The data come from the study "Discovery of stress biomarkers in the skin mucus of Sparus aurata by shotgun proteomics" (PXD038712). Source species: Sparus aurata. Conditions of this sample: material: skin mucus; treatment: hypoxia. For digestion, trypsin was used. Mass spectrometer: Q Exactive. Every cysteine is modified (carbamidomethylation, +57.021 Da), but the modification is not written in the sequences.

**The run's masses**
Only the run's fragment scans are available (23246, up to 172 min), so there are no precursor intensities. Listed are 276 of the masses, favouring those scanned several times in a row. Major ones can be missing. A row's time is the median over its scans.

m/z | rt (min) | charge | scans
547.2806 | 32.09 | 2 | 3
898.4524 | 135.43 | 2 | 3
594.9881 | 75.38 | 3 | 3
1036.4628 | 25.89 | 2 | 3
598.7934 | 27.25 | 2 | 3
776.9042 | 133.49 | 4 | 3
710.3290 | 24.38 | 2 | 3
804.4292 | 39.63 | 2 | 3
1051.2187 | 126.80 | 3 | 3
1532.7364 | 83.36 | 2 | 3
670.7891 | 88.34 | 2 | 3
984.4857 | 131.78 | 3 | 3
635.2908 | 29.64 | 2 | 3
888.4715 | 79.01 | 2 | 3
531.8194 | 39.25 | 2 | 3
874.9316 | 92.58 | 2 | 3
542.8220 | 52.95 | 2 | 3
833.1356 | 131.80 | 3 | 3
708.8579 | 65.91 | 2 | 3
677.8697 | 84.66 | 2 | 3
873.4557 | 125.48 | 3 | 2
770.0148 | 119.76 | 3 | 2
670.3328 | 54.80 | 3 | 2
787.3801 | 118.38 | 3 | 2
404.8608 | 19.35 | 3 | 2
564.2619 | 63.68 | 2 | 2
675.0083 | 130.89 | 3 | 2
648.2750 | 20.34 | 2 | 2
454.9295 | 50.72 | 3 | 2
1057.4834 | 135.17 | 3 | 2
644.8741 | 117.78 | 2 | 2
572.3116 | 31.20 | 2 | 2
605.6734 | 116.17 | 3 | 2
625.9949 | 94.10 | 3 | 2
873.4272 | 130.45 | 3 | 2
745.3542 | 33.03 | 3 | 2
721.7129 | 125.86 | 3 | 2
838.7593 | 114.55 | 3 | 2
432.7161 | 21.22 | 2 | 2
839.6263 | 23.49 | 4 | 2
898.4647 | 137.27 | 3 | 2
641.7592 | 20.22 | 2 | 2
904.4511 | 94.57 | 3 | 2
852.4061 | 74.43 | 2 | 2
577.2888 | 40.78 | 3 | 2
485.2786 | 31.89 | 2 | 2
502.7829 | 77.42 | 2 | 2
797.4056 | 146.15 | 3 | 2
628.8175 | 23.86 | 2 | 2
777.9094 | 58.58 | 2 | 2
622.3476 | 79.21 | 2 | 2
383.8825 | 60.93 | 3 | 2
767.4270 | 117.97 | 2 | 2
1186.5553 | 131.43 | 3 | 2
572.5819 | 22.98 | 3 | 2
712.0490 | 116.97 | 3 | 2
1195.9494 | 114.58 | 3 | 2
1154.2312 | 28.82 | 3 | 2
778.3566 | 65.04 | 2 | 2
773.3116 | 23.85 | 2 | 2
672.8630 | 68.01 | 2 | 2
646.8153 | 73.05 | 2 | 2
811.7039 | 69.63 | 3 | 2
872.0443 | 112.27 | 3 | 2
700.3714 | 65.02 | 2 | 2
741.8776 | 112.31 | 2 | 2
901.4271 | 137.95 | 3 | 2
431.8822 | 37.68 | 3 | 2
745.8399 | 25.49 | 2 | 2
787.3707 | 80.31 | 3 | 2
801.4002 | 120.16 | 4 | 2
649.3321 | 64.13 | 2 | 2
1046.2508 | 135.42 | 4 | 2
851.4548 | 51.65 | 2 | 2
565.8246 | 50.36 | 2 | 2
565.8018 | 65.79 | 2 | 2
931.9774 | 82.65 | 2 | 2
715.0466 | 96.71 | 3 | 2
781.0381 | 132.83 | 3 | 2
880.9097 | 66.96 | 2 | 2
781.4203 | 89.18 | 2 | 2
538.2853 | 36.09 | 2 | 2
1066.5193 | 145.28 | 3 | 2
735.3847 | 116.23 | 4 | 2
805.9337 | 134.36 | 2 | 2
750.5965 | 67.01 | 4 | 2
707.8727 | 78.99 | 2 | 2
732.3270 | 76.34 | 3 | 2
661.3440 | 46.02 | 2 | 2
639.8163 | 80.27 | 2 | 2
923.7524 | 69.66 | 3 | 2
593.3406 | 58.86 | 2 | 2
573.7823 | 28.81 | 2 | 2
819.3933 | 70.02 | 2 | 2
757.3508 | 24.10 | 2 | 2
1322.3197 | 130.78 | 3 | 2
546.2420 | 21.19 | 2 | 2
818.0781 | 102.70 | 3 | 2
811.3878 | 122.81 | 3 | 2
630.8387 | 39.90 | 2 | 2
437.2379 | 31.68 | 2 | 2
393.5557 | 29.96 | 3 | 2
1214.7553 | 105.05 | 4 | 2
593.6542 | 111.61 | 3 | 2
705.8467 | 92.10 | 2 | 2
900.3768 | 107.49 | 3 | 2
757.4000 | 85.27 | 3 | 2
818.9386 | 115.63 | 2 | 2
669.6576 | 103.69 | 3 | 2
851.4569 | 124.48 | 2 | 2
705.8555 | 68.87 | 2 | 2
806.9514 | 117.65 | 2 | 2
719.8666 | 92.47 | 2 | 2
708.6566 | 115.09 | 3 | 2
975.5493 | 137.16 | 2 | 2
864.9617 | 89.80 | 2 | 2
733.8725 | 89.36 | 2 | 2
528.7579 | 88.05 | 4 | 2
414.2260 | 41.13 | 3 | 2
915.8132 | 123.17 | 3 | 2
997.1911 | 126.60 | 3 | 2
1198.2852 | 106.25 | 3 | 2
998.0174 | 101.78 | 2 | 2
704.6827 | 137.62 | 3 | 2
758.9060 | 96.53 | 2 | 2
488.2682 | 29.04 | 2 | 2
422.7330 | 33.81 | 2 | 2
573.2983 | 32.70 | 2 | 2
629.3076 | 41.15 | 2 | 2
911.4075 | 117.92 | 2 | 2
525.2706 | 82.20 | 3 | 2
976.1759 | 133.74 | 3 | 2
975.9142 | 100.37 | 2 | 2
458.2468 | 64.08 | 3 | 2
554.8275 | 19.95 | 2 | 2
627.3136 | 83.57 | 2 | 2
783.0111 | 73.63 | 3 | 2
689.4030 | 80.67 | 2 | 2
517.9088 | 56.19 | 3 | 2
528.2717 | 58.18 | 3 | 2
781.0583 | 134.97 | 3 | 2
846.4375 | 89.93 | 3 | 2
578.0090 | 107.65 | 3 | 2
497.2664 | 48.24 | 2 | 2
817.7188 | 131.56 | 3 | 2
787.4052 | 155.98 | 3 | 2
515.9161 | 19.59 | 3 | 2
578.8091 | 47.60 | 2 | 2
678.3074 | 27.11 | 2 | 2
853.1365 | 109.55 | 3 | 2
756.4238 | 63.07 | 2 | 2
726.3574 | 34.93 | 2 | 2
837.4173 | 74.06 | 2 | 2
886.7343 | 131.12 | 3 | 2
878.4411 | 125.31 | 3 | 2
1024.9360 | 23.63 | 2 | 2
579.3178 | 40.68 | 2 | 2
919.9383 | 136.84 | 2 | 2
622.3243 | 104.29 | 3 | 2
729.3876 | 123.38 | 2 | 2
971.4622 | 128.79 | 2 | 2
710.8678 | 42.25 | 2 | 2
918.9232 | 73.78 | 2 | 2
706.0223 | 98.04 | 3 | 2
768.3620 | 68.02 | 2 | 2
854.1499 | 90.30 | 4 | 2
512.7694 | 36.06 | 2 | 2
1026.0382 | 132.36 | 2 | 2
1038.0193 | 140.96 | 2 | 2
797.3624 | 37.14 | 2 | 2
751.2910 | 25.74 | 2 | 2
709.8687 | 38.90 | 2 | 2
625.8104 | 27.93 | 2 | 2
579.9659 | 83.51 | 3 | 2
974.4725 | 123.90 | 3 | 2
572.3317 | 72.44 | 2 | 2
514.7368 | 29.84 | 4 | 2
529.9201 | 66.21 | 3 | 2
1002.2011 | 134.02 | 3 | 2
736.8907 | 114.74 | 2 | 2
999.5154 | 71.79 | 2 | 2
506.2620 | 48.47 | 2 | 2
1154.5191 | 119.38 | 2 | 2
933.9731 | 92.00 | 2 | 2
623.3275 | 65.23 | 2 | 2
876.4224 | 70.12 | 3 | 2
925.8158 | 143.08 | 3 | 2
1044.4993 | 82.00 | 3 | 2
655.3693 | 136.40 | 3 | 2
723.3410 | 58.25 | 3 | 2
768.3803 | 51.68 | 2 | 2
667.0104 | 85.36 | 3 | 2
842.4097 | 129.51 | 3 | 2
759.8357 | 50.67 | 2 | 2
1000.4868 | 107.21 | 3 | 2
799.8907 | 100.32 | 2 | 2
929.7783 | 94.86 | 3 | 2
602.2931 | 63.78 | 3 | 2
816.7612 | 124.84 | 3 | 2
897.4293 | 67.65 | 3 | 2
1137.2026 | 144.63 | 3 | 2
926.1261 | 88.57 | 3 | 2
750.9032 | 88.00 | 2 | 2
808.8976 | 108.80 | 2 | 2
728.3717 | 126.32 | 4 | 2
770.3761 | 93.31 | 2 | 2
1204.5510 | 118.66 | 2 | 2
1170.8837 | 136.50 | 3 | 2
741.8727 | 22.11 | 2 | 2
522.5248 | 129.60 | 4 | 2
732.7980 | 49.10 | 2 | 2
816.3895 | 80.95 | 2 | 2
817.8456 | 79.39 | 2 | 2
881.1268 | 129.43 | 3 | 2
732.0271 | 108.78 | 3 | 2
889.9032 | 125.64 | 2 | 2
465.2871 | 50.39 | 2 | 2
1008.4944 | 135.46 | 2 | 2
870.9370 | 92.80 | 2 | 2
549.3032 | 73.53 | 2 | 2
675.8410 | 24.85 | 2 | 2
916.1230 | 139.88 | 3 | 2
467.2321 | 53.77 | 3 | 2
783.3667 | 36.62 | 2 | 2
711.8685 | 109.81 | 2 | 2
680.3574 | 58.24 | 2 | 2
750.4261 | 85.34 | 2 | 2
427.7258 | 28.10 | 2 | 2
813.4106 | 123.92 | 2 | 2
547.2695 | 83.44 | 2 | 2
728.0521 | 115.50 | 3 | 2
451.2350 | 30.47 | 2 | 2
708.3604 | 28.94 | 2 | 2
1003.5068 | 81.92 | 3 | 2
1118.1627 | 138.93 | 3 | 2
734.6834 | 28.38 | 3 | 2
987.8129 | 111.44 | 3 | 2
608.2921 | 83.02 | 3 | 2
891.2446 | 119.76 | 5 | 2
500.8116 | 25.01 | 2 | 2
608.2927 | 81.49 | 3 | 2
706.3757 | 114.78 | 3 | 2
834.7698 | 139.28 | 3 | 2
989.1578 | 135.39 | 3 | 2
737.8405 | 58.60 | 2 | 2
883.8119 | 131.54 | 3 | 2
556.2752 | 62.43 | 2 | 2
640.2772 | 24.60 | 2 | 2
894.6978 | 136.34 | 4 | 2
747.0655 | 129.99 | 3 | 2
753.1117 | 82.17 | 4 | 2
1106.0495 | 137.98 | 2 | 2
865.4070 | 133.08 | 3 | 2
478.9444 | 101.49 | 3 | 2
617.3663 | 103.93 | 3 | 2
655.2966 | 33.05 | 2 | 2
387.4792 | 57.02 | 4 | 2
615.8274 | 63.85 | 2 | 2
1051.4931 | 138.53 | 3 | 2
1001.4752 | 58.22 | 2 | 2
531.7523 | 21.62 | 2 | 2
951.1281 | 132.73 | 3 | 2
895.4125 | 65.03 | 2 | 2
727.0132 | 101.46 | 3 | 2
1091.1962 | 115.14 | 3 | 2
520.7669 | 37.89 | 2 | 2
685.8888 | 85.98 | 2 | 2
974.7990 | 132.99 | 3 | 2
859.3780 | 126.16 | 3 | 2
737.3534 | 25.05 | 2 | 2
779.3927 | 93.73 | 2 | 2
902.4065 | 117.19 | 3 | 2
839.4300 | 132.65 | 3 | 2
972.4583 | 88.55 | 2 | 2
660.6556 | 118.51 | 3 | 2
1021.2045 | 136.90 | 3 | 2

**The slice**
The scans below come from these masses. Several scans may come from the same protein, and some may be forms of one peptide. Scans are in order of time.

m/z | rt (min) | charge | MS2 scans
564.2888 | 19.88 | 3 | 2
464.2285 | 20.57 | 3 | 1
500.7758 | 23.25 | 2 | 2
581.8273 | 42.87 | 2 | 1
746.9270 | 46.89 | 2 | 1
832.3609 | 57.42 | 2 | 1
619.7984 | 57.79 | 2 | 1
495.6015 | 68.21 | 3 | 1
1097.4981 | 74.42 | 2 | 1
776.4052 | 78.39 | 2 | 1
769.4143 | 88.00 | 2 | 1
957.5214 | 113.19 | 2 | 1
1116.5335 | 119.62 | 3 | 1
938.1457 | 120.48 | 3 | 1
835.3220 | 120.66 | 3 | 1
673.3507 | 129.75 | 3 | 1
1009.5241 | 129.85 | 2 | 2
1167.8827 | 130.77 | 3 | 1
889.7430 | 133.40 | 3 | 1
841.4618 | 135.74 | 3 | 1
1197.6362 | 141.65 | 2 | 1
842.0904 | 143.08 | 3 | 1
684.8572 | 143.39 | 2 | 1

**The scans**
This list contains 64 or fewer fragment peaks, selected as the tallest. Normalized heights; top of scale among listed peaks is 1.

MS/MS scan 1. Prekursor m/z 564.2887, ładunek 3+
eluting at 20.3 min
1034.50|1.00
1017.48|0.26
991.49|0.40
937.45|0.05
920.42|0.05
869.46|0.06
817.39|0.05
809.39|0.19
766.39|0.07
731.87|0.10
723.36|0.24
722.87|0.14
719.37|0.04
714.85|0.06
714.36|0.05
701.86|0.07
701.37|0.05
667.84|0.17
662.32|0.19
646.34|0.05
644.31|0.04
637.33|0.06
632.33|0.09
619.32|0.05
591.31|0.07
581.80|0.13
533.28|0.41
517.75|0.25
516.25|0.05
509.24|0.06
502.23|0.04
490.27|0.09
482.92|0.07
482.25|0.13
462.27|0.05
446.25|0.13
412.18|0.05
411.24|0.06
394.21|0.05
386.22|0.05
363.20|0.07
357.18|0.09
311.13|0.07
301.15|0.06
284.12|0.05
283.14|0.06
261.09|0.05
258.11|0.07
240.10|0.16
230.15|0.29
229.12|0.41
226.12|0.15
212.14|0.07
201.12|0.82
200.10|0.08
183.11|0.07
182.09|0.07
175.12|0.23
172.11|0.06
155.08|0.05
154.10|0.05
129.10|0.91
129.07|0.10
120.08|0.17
Fragment matches:
* 1034.50 = y9
* 201.12 = a2
* 533.28 = y5
* 229.12 = b2
* 230.15 = internal-TK
* 1017.48 = y9-NH3
* 517.75 = y9 2+
* 723.36 = y13-NH3 2+
* 175.12 = y1
* 809.39 = y7
* 662.32 = y6
* 667.84 = y12 2+
* 120.08 = F immonium
* 240.10 = internal-EQ-H2O
* 226.12 = internal-PQ
* 722.87 = y13-H2O 2+
* 581.80 = y10 2+
* 446.25 = y4
* 731.87 = y13 2+
* 357.18 = b3
* 632.33 = y11 2+
* 200.10 = internal-QA
* 258.11 = internal-EQ
* 212.14 = internal-TK-H2O
* 301.15 = internal-QAT
* 172.11 = internal-QA-CO
* 283.14 = internal-QAT-H2O
* 509.24 = y9-NH3 2+
* 937.45 = y8
* 516.25 = y5-NH3
* 920.42 = y8-NH3
* 502.23 = internal-PQFE
* 644.31 = y6-H2O
ID: VEQATKPQFESGGR(cit)R 90%

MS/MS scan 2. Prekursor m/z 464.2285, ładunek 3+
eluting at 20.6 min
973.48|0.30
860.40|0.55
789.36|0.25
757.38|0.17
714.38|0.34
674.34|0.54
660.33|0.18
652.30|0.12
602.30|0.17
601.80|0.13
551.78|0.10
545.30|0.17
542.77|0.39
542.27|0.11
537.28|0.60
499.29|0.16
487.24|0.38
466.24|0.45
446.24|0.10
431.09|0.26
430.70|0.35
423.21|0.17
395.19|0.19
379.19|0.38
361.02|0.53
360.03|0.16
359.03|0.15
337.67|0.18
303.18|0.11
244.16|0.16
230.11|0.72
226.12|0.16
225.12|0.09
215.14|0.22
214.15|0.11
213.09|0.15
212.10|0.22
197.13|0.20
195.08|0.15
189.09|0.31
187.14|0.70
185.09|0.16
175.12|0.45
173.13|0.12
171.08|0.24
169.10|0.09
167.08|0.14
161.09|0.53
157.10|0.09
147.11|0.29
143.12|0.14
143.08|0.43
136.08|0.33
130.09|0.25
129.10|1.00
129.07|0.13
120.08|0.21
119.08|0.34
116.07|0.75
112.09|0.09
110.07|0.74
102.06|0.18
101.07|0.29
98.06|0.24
Fragment matches:
* 110.07 = H immonium
* 537.28 = y4
* 860.40 = y7
* 674.34 = y5
* 161.09 = a2
* 466.24 = y3
* 175.12 = y1
* 542.77 = y9-NH3 2+
* 487.24 = y8 2+
* 430.70 = y7 2+
* 136.08 = Y immonium
* 189.09 = b2
* 973.48 = y8
* 101.07 = Q immonium
* 789.36 = y6
* 171.08 = b2-H2O
* 395.19 = y6 2+
* 337.67 = y5 2+
* 602.30 = y10 2+ isotope
* 601.80 = y10 2+
* 303.18 = y2
* 542.27 = y9-H2O 2+
* 112.09 = R-NH3 immonium
ID: STTQIADHAYQR 99%

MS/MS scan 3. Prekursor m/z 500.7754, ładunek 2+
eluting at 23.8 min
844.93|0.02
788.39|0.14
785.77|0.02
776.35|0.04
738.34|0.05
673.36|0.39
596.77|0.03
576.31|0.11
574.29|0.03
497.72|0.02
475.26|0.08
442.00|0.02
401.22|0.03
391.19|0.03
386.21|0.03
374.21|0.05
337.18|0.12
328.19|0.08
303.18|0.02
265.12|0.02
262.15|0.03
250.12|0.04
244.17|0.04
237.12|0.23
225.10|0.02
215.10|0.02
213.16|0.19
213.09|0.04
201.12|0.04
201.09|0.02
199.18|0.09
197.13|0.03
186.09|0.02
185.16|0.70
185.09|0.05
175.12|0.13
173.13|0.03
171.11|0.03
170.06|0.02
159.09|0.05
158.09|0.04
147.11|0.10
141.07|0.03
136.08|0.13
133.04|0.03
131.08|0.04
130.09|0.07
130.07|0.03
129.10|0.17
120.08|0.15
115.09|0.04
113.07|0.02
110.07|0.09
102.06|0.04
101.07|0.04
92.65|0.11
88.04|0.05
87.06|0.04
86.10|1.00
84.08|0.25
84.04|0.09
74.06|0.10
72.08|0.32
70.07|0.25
Fragment matches:
* 86.10 = L/I immonium
* 185.16 = a2
* 673.36 = y6
* 72.08 = V immonium
* 70.07 = P immonium
* 213.16 = b2
* 788.39 = y7
* 175.12 = y1
* 337.18 = y6 2+
* 576.31 = y5
* 74.06 = T immonium
* 84.04 = Q-NH3 immonium
* 475.26 = y4
* 328.19 = b3
* 88.04 = D immonium
* 185.09 = internal-DP-CO
* 374.21 = y3
* 213.09 = internal-DP
* 101.07 = Q immonium
* 158.09 = y1-NH3
* 215.10 = internal-VD
* 303.18 = y2
ID: LVDPTTAQR 99%

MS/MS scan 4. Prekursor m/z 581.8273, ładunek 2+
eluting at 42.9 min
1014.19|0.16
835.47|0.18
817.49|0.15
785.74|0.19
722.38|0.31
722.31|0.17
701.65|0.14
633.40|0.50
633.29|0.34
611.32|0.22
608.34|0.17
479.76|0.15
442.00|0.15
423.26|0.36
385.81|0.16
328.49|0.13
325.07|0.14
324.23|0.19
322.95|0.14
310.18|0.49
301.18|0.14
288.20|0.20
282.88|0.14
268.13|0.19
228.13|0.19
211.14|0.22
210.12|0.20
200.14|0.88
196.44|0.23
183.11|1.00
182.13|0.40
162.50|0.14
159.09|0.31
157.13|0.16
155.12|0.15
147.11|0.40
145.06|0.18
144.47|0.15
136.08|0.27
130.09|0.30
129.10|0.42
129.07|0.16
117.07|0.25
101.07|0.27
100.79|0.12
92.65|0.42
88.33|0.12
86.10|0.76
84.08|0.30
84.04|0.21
Fragment matches:
* 200.14 = a2
* 86.10 = L/I immonium
* 633.40 = y5
* 310.18 = y2
* 129.10 = y1-H2O
* 147.11 = y1
* 423.26 = y3
* 722.38 = b8-H2O
* 84.08 = K-NH3 immonium
* 130.09 = y1-NH3
* 136.08 = Y immonium
* 101.07 = a1
* 84.04 = Q-NH3 immonium
* 210.12 = b2-H2O
* 268.13 = b3-NH3
* 228.13 = b2
* 324.23 = internal-PII
* 835.47 = b9-H2O
ID: QVGSGTPIIYK 99%

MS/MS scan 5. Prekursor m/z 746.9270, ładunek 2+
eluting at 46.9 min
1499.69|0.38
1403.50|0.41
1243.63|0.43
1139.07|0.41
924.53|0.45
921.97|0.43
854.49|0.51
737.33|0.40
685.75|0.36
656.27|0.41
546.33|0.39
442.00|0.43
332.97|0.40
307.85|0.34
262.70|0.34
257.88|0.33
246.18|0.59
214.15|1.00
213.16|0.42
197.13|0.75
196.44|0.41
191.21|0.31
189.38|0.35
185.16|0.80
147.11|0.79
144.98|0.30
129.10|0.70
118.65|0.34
Fragment matches: -
ID: no confident match

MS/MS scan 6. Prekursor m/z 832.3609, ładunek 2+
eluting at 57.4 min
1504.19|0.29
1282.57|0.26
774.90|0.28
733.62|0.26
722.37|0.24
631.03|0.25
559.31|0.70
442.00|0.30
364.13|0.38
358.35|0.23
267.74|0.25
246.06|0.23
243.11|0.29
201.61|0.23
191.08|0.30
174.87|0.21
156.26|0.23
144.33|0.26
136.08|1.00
Fragment matches:
* 136.08 = Y immonium
* 559.31 = y5
* 364.13 = b3-H2O
* 191.08 = a2
* 1282.57 = y11
* 722.37 = y6
ID: MSYSSEQEYPDLSK 60%

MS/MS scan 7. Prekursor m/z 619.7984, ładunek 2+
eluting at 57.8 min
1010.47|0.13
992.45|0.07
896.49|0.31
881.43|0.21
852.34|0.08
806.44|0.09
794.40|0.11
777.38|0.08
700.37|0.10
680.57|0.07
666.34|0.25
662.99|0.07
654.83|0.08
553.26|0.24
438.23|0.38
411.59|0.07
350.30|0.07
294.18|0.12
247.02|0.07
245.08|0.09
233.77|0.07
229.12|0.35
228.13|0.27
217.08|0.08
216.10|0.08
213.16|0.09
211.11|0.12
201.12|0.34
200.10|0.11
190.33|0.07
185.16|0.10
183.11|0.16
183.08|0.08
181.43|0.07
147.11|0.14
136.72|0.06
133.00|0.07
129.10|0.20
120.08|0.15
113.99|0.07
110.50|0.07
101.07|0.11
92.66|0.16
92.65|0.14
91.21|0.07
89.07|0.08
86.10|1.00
Fragment matches:
* 86.10 = L/I immonium
* 438.23 = y4
* 229.12 = b2
* 201.12 = a2
* 666.34 = y6
* 553.26 = y5
* 881.43 = y8
* 129.10 = y1-H2O
* 120.08 = F immonium
* 147.11 = y1
* 1010.47 = y9
* 211.11 = b2-H2O
* 294.18 = y2
* 794.40 = y7
* 101.07 = Q immonium
* 245.08 = internal-DE
* 777.38 = y7-NH3
* 216.10 = internal-SQ
* 217.08 = internal-ES
ID: LDESQIDSGFK 99%

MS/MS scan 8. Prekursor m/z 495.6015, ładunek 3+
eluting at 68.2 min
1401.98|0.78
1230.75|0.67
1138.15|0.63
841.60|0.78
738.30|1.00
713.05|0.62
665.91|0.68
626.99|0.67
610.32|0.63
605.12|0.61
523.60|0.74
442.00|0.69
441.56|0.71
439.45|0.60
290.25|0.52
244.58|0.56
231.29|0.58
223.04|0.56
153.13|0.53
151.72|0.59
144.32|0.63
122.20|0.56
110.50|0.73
Fragment matches: -
ID: not identified

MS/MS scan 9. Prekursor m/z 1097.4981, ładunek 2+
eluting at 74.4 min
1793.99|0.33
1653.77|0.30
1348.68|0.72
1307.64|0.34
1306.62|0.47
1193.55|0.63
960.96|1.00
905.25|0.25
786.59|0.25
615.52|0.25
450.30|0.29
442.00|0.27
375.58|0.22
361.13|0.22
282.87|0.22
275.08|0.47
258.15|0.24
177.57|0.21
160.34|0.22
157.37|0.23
Fragment matches:
* 1193.55 = y11
* 1306.62 = y12
* 275.08 = b2
* 258.15 = y2-H2O
ID: NCPGICSVLGGSHISTYDEK 60%

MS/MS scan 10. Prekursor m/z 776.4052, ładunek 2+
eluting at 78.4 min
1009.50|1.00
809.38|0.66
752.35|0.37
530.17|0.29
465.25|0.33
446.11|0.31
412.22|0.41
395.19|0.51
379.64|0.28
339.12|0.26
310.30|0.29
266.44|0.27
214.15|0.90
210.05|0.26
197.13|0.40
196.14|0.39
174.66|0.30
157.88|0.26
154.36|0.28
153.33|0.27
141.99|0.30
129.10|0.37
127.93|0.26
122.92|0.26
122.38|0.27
Fragment matches:
* 1009.50 = y10
* 214.15 = a2
* 809.38 = y8
* 412.22 = b4-H2O
* 752.35 = y7
* 129.10 = y1-H2O
* 465.25 = y4
ID: QITSISIGSAEGFNK 90%

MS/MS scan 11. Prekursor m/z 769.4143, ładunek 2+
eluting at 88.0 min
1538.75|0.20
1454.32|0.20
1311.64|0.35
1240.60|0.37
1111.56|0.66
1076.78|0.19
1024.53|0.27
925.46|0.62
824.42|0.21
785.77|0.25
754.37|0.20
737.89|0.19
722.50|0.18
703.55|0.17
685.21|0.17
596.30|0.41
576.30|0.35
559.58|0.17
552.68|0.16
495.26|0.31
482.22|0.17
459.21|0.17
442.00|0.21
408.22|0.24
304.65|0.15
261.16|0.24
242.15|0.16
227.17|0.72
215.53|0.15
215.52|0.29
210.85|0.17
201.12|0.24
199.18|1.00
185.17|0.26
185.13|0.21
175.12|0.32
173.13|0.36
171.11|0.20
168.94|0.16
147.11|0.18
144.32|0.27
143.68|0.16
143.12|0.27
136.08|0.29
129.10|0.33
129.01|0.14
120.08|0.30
Fragment matches:
* 199.18 = a2
* 227.17 = b2
* 1111.56 = y10
* 925.46 = y8
* 596.30 = y5
* 1240.60 = y11
* 173.13 = internal-VT-CO
* 1311.64 = y12
* 129.10 = y1-H2O
* 495.26 = y4
* 120.08 = F immonium
* 1024.53 = y9
* 261.16 = y2
* 201.12 = internal-VT
* 408.22 = y3
* 185.13 = internal-LA
* 824.42 = y7
* 147.11 = y1
ID: LLAESVTEVTSFNK 90%

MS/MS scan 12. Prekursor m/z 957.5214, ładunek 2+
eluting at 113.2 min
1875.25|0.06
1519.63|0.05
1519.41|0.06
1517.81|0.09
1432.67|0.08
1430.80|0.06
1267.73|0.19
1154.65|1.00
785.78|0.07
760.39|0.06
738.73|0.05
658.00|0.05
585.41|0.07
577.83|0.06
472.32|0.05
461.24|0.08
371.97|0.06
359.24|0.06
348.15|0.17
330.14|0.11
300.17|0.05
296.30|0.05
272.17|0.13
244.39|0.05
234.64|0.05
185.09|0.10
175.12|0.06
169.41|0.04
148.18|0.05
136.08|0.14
Fragment matches:
* 1154.65 = y10
* 1267.73 = y11
* 348.15 = internal-PSY
* 136.08 = Y immonium
* 330.14 = internal-PSY-H2O
* 185.09 = internal-PS
* 1517.81 = y13
* 461.24 = internal-PSYL
* 585.41 = y5
* 175.12 = y1
* 1430.80 = y12
* 760.39 = b7
* 359.24 = y3
* 577.83 = y10 2+
* 472.32 = y4
ID: LGEPSYLPTQQDILLAR 99%

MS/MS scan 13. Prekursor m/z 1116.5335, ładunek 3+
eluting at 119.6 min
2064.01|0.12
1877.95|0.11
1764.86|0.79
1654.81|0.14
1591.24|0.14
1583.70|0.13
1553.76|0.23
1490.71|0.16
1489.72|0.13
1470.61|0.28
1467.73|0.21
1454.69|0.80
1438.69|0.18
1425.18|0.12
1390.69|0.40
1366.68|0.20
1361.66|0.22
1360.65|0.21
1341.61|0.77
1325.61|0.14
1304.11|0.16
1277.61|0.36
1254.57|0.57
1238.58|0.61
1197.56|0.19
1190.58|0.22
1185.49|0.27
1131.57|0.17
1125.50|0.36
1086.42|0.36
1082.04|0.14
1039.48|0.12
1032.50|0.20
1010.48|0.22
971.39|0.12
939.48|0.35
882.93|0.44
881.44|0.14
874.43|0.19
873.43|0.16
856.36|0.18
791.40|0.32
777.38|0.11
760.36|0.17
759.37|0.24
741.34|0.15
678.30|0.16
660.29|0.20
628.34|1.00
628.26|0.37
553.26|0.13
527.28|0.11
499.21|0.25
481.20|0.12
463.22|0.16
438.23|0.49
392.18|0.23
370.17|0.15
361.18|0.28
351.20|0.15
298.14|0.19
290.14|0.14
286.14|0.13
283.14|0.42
Compared with scan 7, the neutral mass is about 2109.00 Da heavier. Shared peaks include that scan's y4, y5, y8 and y9.
Fragment matches:
* 1764.86 = y16
* 1341.61 = b25 2+
* 1238.58 = y11
* 438.23 = y4
* 882.93 = y16 2+
* 283.14 = b3
* 628.26 = b6
* 1125.50 = y10
* 1086.42 = b10
* 939.48 = y17 2+
* 1470.61 = b14
* 1185.49 = b11
* 499.21 = b5
* 1010.48 = y9
* 1360.65 = y25 2+
* 1467.73 = y13
* 1032.50 = y19 2+
* 1366.68 = y12
* 298.14 = internal-PAE
* 856.36 = b8
* 1131.57 = y21 2+
* 1304.11 = y24 2+
* 741.34 = b7
* 351.20 = y3
* 370.17 = b4
* 881.44 = y8
* 1082.04 = y20 2+
* 286.14 = internal-VAD
* 1583.70 = b15
* 553.26 = y5
* 1425.18 = y26 2+
* 2064.01 = y19
* 481.20 = b5-H2O
* 971.39 = b9
* 777.38 = y7-NH3
* 527.28 = internal-PAETK
* 1877.95 = y17
ID: PANSEELDDDVVADLPAETKLDESQIDSGFK 90%

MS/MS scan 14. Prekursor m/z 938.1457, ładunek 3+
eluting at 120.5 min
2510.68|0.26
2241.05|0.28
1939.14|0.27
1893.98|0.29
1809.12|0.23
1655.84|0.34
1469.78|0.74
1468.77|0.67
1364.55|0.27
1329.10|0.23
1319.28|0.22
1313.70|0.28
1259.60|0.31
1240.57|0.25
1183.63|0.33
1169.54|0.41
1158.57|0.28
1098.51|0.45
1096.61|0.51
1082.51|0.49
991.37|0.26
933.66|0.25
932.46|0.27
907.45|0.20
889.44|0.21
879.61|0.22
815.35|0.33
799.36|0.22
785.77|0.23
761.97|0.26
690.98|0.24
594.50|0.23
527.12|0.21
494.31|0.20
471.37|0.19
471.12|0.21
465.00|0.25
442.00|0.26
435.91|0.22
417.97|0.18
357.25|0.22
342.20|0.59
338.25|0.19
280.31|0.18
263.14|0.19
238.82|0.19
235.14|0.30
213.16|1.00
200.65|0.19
Fragment matches:
* 213.16 = b2
* 1469.78 = y14 isotope
* 1468.77 = y14
* 342.20 = b3
* 1096.61 = y10
* 1893.98 = y18
* 1158.57 = b12
* 357.25 = y3
* 494.31 = y4
ID: VLEVGGYSNPAAWGVESPYVGSVHPLK 90%

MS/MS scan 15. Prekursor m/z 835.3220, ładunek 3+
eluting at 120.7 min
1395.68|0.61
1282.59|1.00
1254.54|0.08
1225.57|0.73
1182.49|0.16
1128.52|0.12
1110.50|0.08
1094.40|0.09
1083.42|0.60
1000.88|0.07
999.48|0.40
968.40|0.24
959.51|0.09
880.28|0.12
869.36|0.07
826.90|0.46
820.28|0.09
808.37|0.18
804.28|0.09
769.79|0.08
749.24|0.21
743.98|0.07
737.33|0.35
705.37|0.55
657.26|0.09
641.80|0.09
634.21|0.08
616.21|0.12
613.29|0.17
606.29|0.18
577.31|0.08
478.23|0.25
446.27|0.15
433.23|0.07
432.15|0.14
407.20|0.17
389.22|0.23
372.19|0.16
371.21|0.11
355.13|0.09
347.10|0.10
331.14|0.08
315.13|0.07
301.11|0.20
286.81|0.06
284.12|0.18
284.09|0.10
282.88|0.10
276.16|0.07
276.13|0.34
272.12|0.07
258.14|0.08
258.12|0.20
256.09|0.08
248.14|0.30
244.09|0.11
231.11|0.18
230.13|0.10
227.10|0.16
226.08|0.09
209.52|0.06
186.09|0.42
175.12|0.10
Fragment matches:
* 1083.42 = y9
* 186.09 = b2
* 737.33 = y6
* 478.23 = y4
* 968.40 = y8
* 749.24 = b7
* 301.11 = b3
* 808.37 = y7
* 606.29 = y5
* 407.20 = y3
* 1182.49 = y10
* 432.15 = b4
* 616.21 = b6-H2O
* 880.28 = b8
* 284.09 = b3-NH3
* 347.10 = internal-DCA
* 634.21 = b6
* 331.14 = internal-AMQ
* 258.14 = y2-H2O
* 276.16 = y2
* 869.36 = y15-H2O 2+
* 315.13 = internal-QDA
ID: NADMSDDMQQDAVDCAMQAMEK 99%
Looks chimeric with: QFLGPEYMGAMASLR/2 at m/z 835.91, with y1 175.12, b2 276.13, b3 389.22, y4 446.27, y5 577.31, y7 705.37, y9 999.48, y10 1128.52, y11 1225.57, y12 1282.59, y13 1395.68

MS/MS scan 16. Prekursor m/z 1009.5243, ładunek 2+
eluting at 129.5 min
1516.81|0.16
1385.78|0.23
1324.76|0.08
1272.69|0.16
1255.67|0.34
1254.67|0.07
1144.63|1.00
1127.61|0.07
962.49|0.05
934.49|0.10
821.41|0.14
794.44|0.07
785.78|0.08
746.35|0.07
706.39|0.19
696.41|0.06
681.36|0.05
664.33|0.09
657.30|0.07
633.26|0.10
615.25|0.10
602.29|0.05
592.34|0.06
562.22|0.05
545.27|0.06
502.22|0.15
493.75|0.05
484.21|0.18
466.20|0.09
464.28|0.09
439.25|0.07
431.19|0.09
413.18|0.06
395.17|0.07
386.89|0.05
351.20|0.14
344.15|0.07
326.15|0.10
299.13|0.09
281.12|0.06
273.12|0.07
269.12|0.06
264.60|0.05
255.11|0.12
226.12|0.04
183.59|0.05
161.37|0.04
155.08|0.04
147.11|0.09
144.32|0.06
Fragment matches:
* 1144.63 = y10
* 1255.67 = y11-NH3
* 1385.78 = y12
* 706.39 = y6
* 484.21 = b7-H2O
* 1272.69 = y11
* 1516.81 = y13
* 502.22 = b7
* 351.20 = y3
* 821.41 = y7
* 255.11 = b4-H2O
* 326.15 = b5-H2O
* 934.49 = y8
* 633.26 = b8
* 615.25 = b8-H2O
* 464.28 = y4
* 431.19 = b6
* 147.11 = y1
* 344.15 = b5
* 1254.67 = y11-H2O
* 746.35 = b9
* 439.25 = internal-PLLD
* 794.44 = y14 2+
* 1127.61 = y10-NH3
* 273.12 = b4
* 592.34 = y5
* 413.18 = b6-H2O
* 681.36 = internal-PLLDNQ
* 226.12 = internal-QP
ID: AGGSASAMLQPLLDNQIGFK 99%

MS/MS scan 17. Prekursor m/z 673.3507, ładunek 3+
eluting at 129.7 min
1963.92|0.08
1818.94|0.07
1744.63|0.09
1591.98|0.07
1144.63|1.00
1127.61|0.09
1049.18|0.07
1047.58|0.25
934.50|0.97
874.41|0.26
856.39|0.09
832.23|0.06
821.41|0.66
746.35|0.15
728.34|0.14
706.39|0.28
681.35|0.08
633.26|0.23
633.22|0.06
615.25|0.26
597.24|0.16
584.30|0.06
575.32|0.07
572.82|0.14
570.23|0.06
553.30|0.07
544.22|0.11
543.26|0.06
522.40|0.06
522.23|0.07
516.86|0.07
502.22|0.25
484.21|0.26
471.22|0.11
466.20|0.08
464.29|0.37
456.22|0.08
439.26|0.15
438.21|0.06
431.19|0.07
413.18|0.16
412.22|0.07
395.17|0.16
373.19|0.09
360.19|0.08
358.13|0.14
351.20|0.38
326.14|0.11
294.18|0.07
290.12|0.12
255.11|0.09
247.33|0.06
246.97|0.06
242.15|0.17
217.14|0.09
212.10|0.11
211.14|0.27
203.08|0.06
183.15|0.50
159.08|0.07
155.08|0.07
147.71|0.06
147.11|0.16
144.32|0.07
Same neutral mass as scan 16, at another charge and at about the same time. Recurring here: scan 16's b9, y1, y3, y4, y6, y7, y8 and y10.
Fragment matches:
* 1144.63 = y10
* 934.50 = y8
* 821.41 = y7
* 183.15 = internal-PL-CO
* 351.20 = y3
* 464.29 = y4
* 706.39 = y6
* 211.14 = internal-PL
* 874.41 = b10
* 615.25 = b8-H2O
* 484.21 = b7-H2O
* 1047.58 = y9
* 502.22 = b7
* 633.26 = b8
* 242.15 = internal-LQ
* 413.18 = b6-H2O
* 147.11 = y1
* 746.35 = b9
* 439.26 = internal-PLLD
* 572.82 = y10 2+
* 728.34 = b9-H2O
* 358.13 = internal-DNQ
* 290.12 = internal-SAM
* 326.14 = b5-H2O
* 471.22 = internal-LDNQ
* 856.39 = b10-H2O
* 255.11 = b4-H2O
* 1127.61 = y10-NH3
* 373.19 = internal-MLQ
* 681.35 = internal-PLLDNQ
* 575.32 = y5-NH3
* 431.19 = b6
* 159.08 = internal-SA
* 294.18 = y2
* 553.30 = internal-PLLDN
* 203.08 = internal-AM
ID: AGGSASAMLQPLLDNQIGFK 99%

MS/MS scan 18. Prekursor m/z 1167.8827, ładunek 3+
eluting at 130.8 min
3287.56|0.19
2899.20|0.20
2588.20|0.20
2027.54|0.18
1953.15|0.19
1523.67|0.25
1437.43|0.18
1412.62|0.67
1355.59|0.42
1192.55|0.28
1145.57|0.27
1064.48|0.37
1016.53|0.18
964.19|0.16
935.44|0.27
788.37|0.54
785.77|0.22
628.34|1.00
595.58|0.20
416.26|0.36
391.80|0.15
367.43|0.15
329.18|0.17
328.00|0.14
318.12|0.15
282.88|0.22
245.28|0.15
Fragment matches:
* 628.34 = y5
* 1412.62 = y11
* 788.37 = y6
* 1355.59 = y10
* 1064.48 = y8
* 416.26 = y3
* 1192.55 = y9
* 935.44 = y7
* 1145.57 = b10
* 1523.67 = y12-NH3
* 1016.53 = b9
ID: KLSQDLETTEQLCSSLQQGYQEFCPDIQR 90%

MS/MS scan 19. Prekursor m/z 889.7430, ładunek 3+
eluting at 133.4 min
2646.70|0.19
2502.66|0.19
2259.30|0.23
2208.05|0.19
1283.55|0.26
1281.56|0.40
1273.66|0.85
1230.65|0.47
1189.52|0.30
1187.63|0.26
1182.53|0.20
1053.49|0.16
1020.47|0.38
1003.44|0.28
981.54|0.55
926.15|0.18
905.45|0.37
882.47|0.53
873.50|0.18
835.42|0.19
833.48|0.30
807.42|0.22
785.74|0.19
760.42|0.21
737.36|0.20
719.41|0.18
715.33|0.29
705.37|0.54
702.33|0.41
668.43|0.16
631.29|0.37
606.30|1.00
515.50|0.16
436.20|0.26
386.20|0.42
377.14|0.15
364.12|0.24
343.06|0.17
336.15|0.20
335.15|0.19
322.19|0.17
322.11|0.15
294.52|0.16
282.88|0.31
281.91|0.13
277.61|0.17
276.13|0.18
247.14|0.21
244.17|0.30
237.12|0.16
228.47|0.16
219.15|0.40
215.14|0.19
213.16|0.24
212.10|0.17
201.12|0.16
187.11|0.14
Fragment matches:
* 606.30 = y5
* 705.37 = y6
* 386.20 = b4
* 1281.56 = y11
* 1020.47 = y9
* 905.45 = y8
* 1003.44 = y9-NH3
* 436.20 = y3
* 1182.53 = y21-H2O 2+
* 335.15 = y2
ID: GLNTPFN(deam)ELGQNVTCDAEVGLTCR selected as M+1 40% or GLNTPFNELGQN(deam)VTCDAEVGLTCR selected as M+1 35% or GLNTPFNELGQ(deam)NVTCDAEVGLTCR selected as M+1 10%

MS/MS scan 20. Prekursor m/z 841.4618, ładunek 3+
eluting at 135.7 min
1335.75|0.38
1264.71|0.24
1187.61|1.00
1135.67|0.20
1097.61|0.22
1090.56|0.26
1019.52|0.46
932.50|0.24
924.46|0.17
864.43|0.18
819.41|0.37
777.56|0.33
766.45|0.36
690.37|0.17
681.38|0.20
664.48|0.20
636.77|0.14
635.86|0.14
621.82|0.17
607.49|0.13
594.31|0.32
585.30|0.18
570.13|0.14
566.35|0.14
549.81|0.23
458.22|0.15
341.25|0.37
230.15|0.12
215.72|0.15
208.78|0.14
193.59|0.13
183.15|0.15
Fragment matches:
* 1187.61 = y11
* 1019.52 = y9
* 1335.75 = b13
* 341.25 = b3
* 819.41 = y7
* 777.56 = b7
* 594.31 = y11 2+
* 1090.56 = y10
* 932.50 = y8
* 1264.71 = b12
* 1135.67 = b11
* 664.48 = b6
* 681.38 = internal-PLLLED
* 585.30 = y11-H2O 2+
* 690.37 = y6
* 566.35 = internal-PLLLE
ID: KLVPLLLEDGGEAPASLETALEEK 90%

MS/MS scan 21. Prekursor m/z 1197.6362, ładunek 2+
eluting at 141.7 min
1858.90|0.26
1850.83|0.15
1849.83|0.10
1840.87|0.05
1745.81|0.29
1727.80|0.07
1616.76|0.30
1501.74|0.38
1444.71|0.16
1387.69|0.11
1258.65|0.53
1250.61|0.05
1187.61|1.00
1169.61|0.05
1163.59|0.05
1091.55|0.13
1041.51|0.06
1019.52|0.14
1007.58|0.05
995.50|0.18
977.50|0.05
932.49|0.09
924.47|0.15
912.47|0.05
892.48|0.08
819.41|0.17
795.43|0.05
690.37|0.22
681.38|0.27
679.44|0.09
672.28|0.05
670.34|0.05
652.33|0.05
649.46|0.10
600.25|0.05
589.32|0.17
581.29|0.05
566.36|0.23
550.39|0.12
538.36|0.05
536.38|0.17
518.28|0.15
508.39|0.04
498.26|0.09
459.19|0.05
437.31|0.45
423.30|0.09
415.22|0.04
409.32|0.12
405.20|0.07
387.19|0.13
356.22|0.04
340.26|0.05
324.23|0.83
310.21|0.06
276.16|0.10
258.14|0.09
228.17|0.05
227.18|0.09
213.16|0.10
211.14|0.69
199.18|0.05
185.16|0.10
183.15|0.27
Relative to scan 20, this peptide measures about 128.11 Da lighter. Recurring here: that scan's y6, y7, y8, y9 and y11. Moved by the same mass: that scan's b6 to 536.38 (b5 here), b7 to 649.46 (b6 here), b11 to 1007.58 (b10 here).
Fragment matches:
* 1187.61 = y11
* 324.23 = internal-PLL
* 211.14 = internal-PL
* 1258.65 = y12
* 437.31 = internal-PLLL
* 1501.74 = y15
* 1616.76 = y16
* 1745.81 = y17
* 183.15 = internal-PL-CO
* 681.38 = internal-PLLLED
* 1858.90 = y18
* 566.36 = internal-PLLLE
* 690.37 = y6
* 589.32 = y5
* 819.41 = y7
* 536.38 = b5
* 1444.71 = y14
* 518.28 = y4
* 1019.52 = y9
* 1091.55 = y21 2+
* 387.19 = y3-H2O
* 1387.69 = y13
* 276.16 = y2
* 213.16 = b2
* 649.46 = b6
* 185.16 = a2
* 423.30 = b4
* 932.49 = y8
* 258.14 = y2-H2O
* 227.18 = internal-LL
* 498.26 = internal-PASLE
* 405.20 = y3
* 1727.80 = y17-H2O
* 310.21 = b3
* 199.18 = internal-LL-CO
* 1169.61 = y11-H2O
* 1007.58 = b10
* 340.26 = internal-LLL
* 1840.87 = y18-H2O
* 415.22 = internal-LETA
* 356.22 = internal-LLE
* 508.39 = a5
ID: LVPLLLEDGGEAPASLETALEEK 99%

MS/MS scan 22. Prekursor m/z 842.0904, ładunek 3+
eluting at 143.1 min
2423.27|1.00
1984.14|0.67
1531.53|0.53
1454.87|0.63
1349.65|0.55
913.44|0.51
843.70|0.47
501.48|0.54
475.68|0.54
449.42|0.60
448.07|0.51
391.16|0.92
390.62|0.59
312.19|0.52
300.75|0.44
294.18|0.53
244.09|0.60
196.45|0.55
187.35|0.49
Fragment matches:
* 391.16 = b3
* 244.09 = b2
* 1349.65 = y12
ID: ENFIPTIVNFSAEEISDSIRDK 60%

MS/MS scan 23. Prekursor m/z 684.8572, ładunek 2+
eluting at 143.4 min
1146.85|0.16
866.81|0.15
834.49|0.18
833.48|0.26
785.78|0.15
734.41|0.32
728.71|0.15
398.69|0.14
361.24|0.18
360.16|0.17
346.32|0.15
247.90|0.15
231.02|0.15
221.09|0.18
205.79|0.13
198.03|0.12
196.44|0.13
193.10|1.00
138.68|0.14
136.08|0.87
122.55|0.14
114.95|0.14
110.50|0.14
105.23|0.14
Fragment matches:
* 193.10 = a2
* 136.08 = Y immonium
* 734.41 = y6
* 833.48 = y7
* 221.09 = b2
* 361.24 = y3
* 360.16 = internal-VEM
ID: GYSDIVEMLLTK 90%

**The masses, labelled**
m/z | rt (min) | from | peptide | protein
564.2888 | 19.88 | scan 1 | VEQATKPQFESGGR(cit)R | rbmx
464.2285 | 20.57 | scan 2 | STTQIADHAYQR | EXOC4
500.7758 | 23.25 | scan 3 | LVDPTTAQR | evpla
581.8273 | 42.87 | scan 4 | QVGSGTPIIYK | LMNA
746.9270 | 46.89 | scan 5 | not assigned | -
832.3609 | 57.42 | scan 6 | MSYSSEQEYPDLSK (uncertain) | a variant or close relative of CKB, if the peptide is right
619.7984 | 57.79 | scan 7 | LDESQIDSGFK | CAPN1
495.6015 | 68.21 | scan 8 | not assigned | -
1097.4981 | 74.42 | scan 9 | NCPGICSVLGGSHISTYDEK (uncertain) | VWFD domain-containing protein (A0A671WTC0), if the peptide is right
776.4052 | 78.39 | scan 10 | QITSISIGSAEGFNK | DYNC1H1
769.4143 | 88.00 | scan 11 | LLAESVTEVTSFNK | DYNC1H1
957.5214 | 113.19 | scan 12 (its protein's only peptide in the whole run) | LGEPSYLPTQQDILLAR | GNA13 (rests on one peptide)
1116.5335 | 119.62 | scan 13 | PANSEELDDDVVADLPAETKLDESQIDSGFK | CAPN1
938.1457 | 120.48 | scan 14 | VLEVGGYSNPAAWGVESPYVGSVHPLK | Uncharacterized LOC115578787 (A0A671VS94)
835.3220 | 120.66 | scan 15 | NADMSDDMQQDAVDCAMQAMEK | a variant or close relative of dynll1
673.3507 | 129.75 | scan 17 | AGGSASAMLQPLLDNQIGFK | PSMB1
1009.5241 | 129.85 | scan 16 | AGGSASAMLQPLLDNQIGFK | PSMB1
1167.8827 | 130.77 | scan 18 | KLSQDLETTEQLCSSLQQGYQEFCPDIQR | evpla
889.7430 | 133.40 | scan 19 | GLNTPFN(deam)ELGQNVTCDAEVGLTCR selected as M+1 (uncertain) | VWFD domain-containing protein (A0A671WTC0)
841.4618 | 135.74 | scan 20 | KLVPLLLEDGGEAPASLETALEEK | DYNC1H1
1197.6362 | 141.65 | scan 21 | LVPLLLEDGGEAPASLETALEEK | DYNC1H1
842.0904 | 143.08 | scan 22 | ENFIPTIVNFSAEEISDSIRDK (uncertain) | DYNC1H1, if the peptide is right
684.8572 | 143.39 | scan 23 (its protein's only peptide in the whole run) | GYSDIVEMLLTK | OSTF1 (rests on one peptide)

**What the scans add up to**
- Scans 3 and 18: 2 peptides of Envoplakin a (evpla, A0A671YGU6). These scans cover residues 667-695 and 1808-1816 of its 1991 residues.
- Scans 7 and 13: 2 peptides of Calpain-1 catalytic subunit (CAPN1, A0A671V5F1). These scans cover residues 509-539 of its 705 residues.
- Scans 10, 11, 20 and 21: 4 peptides of Cytoplasmic dynein 1 heavy chain 1 (DYNC1H1, A0A671V6I0). These scans cover residues 34-57, 1714-1727 and 4061-4075 of its 4640 residues. Scan 22 may belong here too.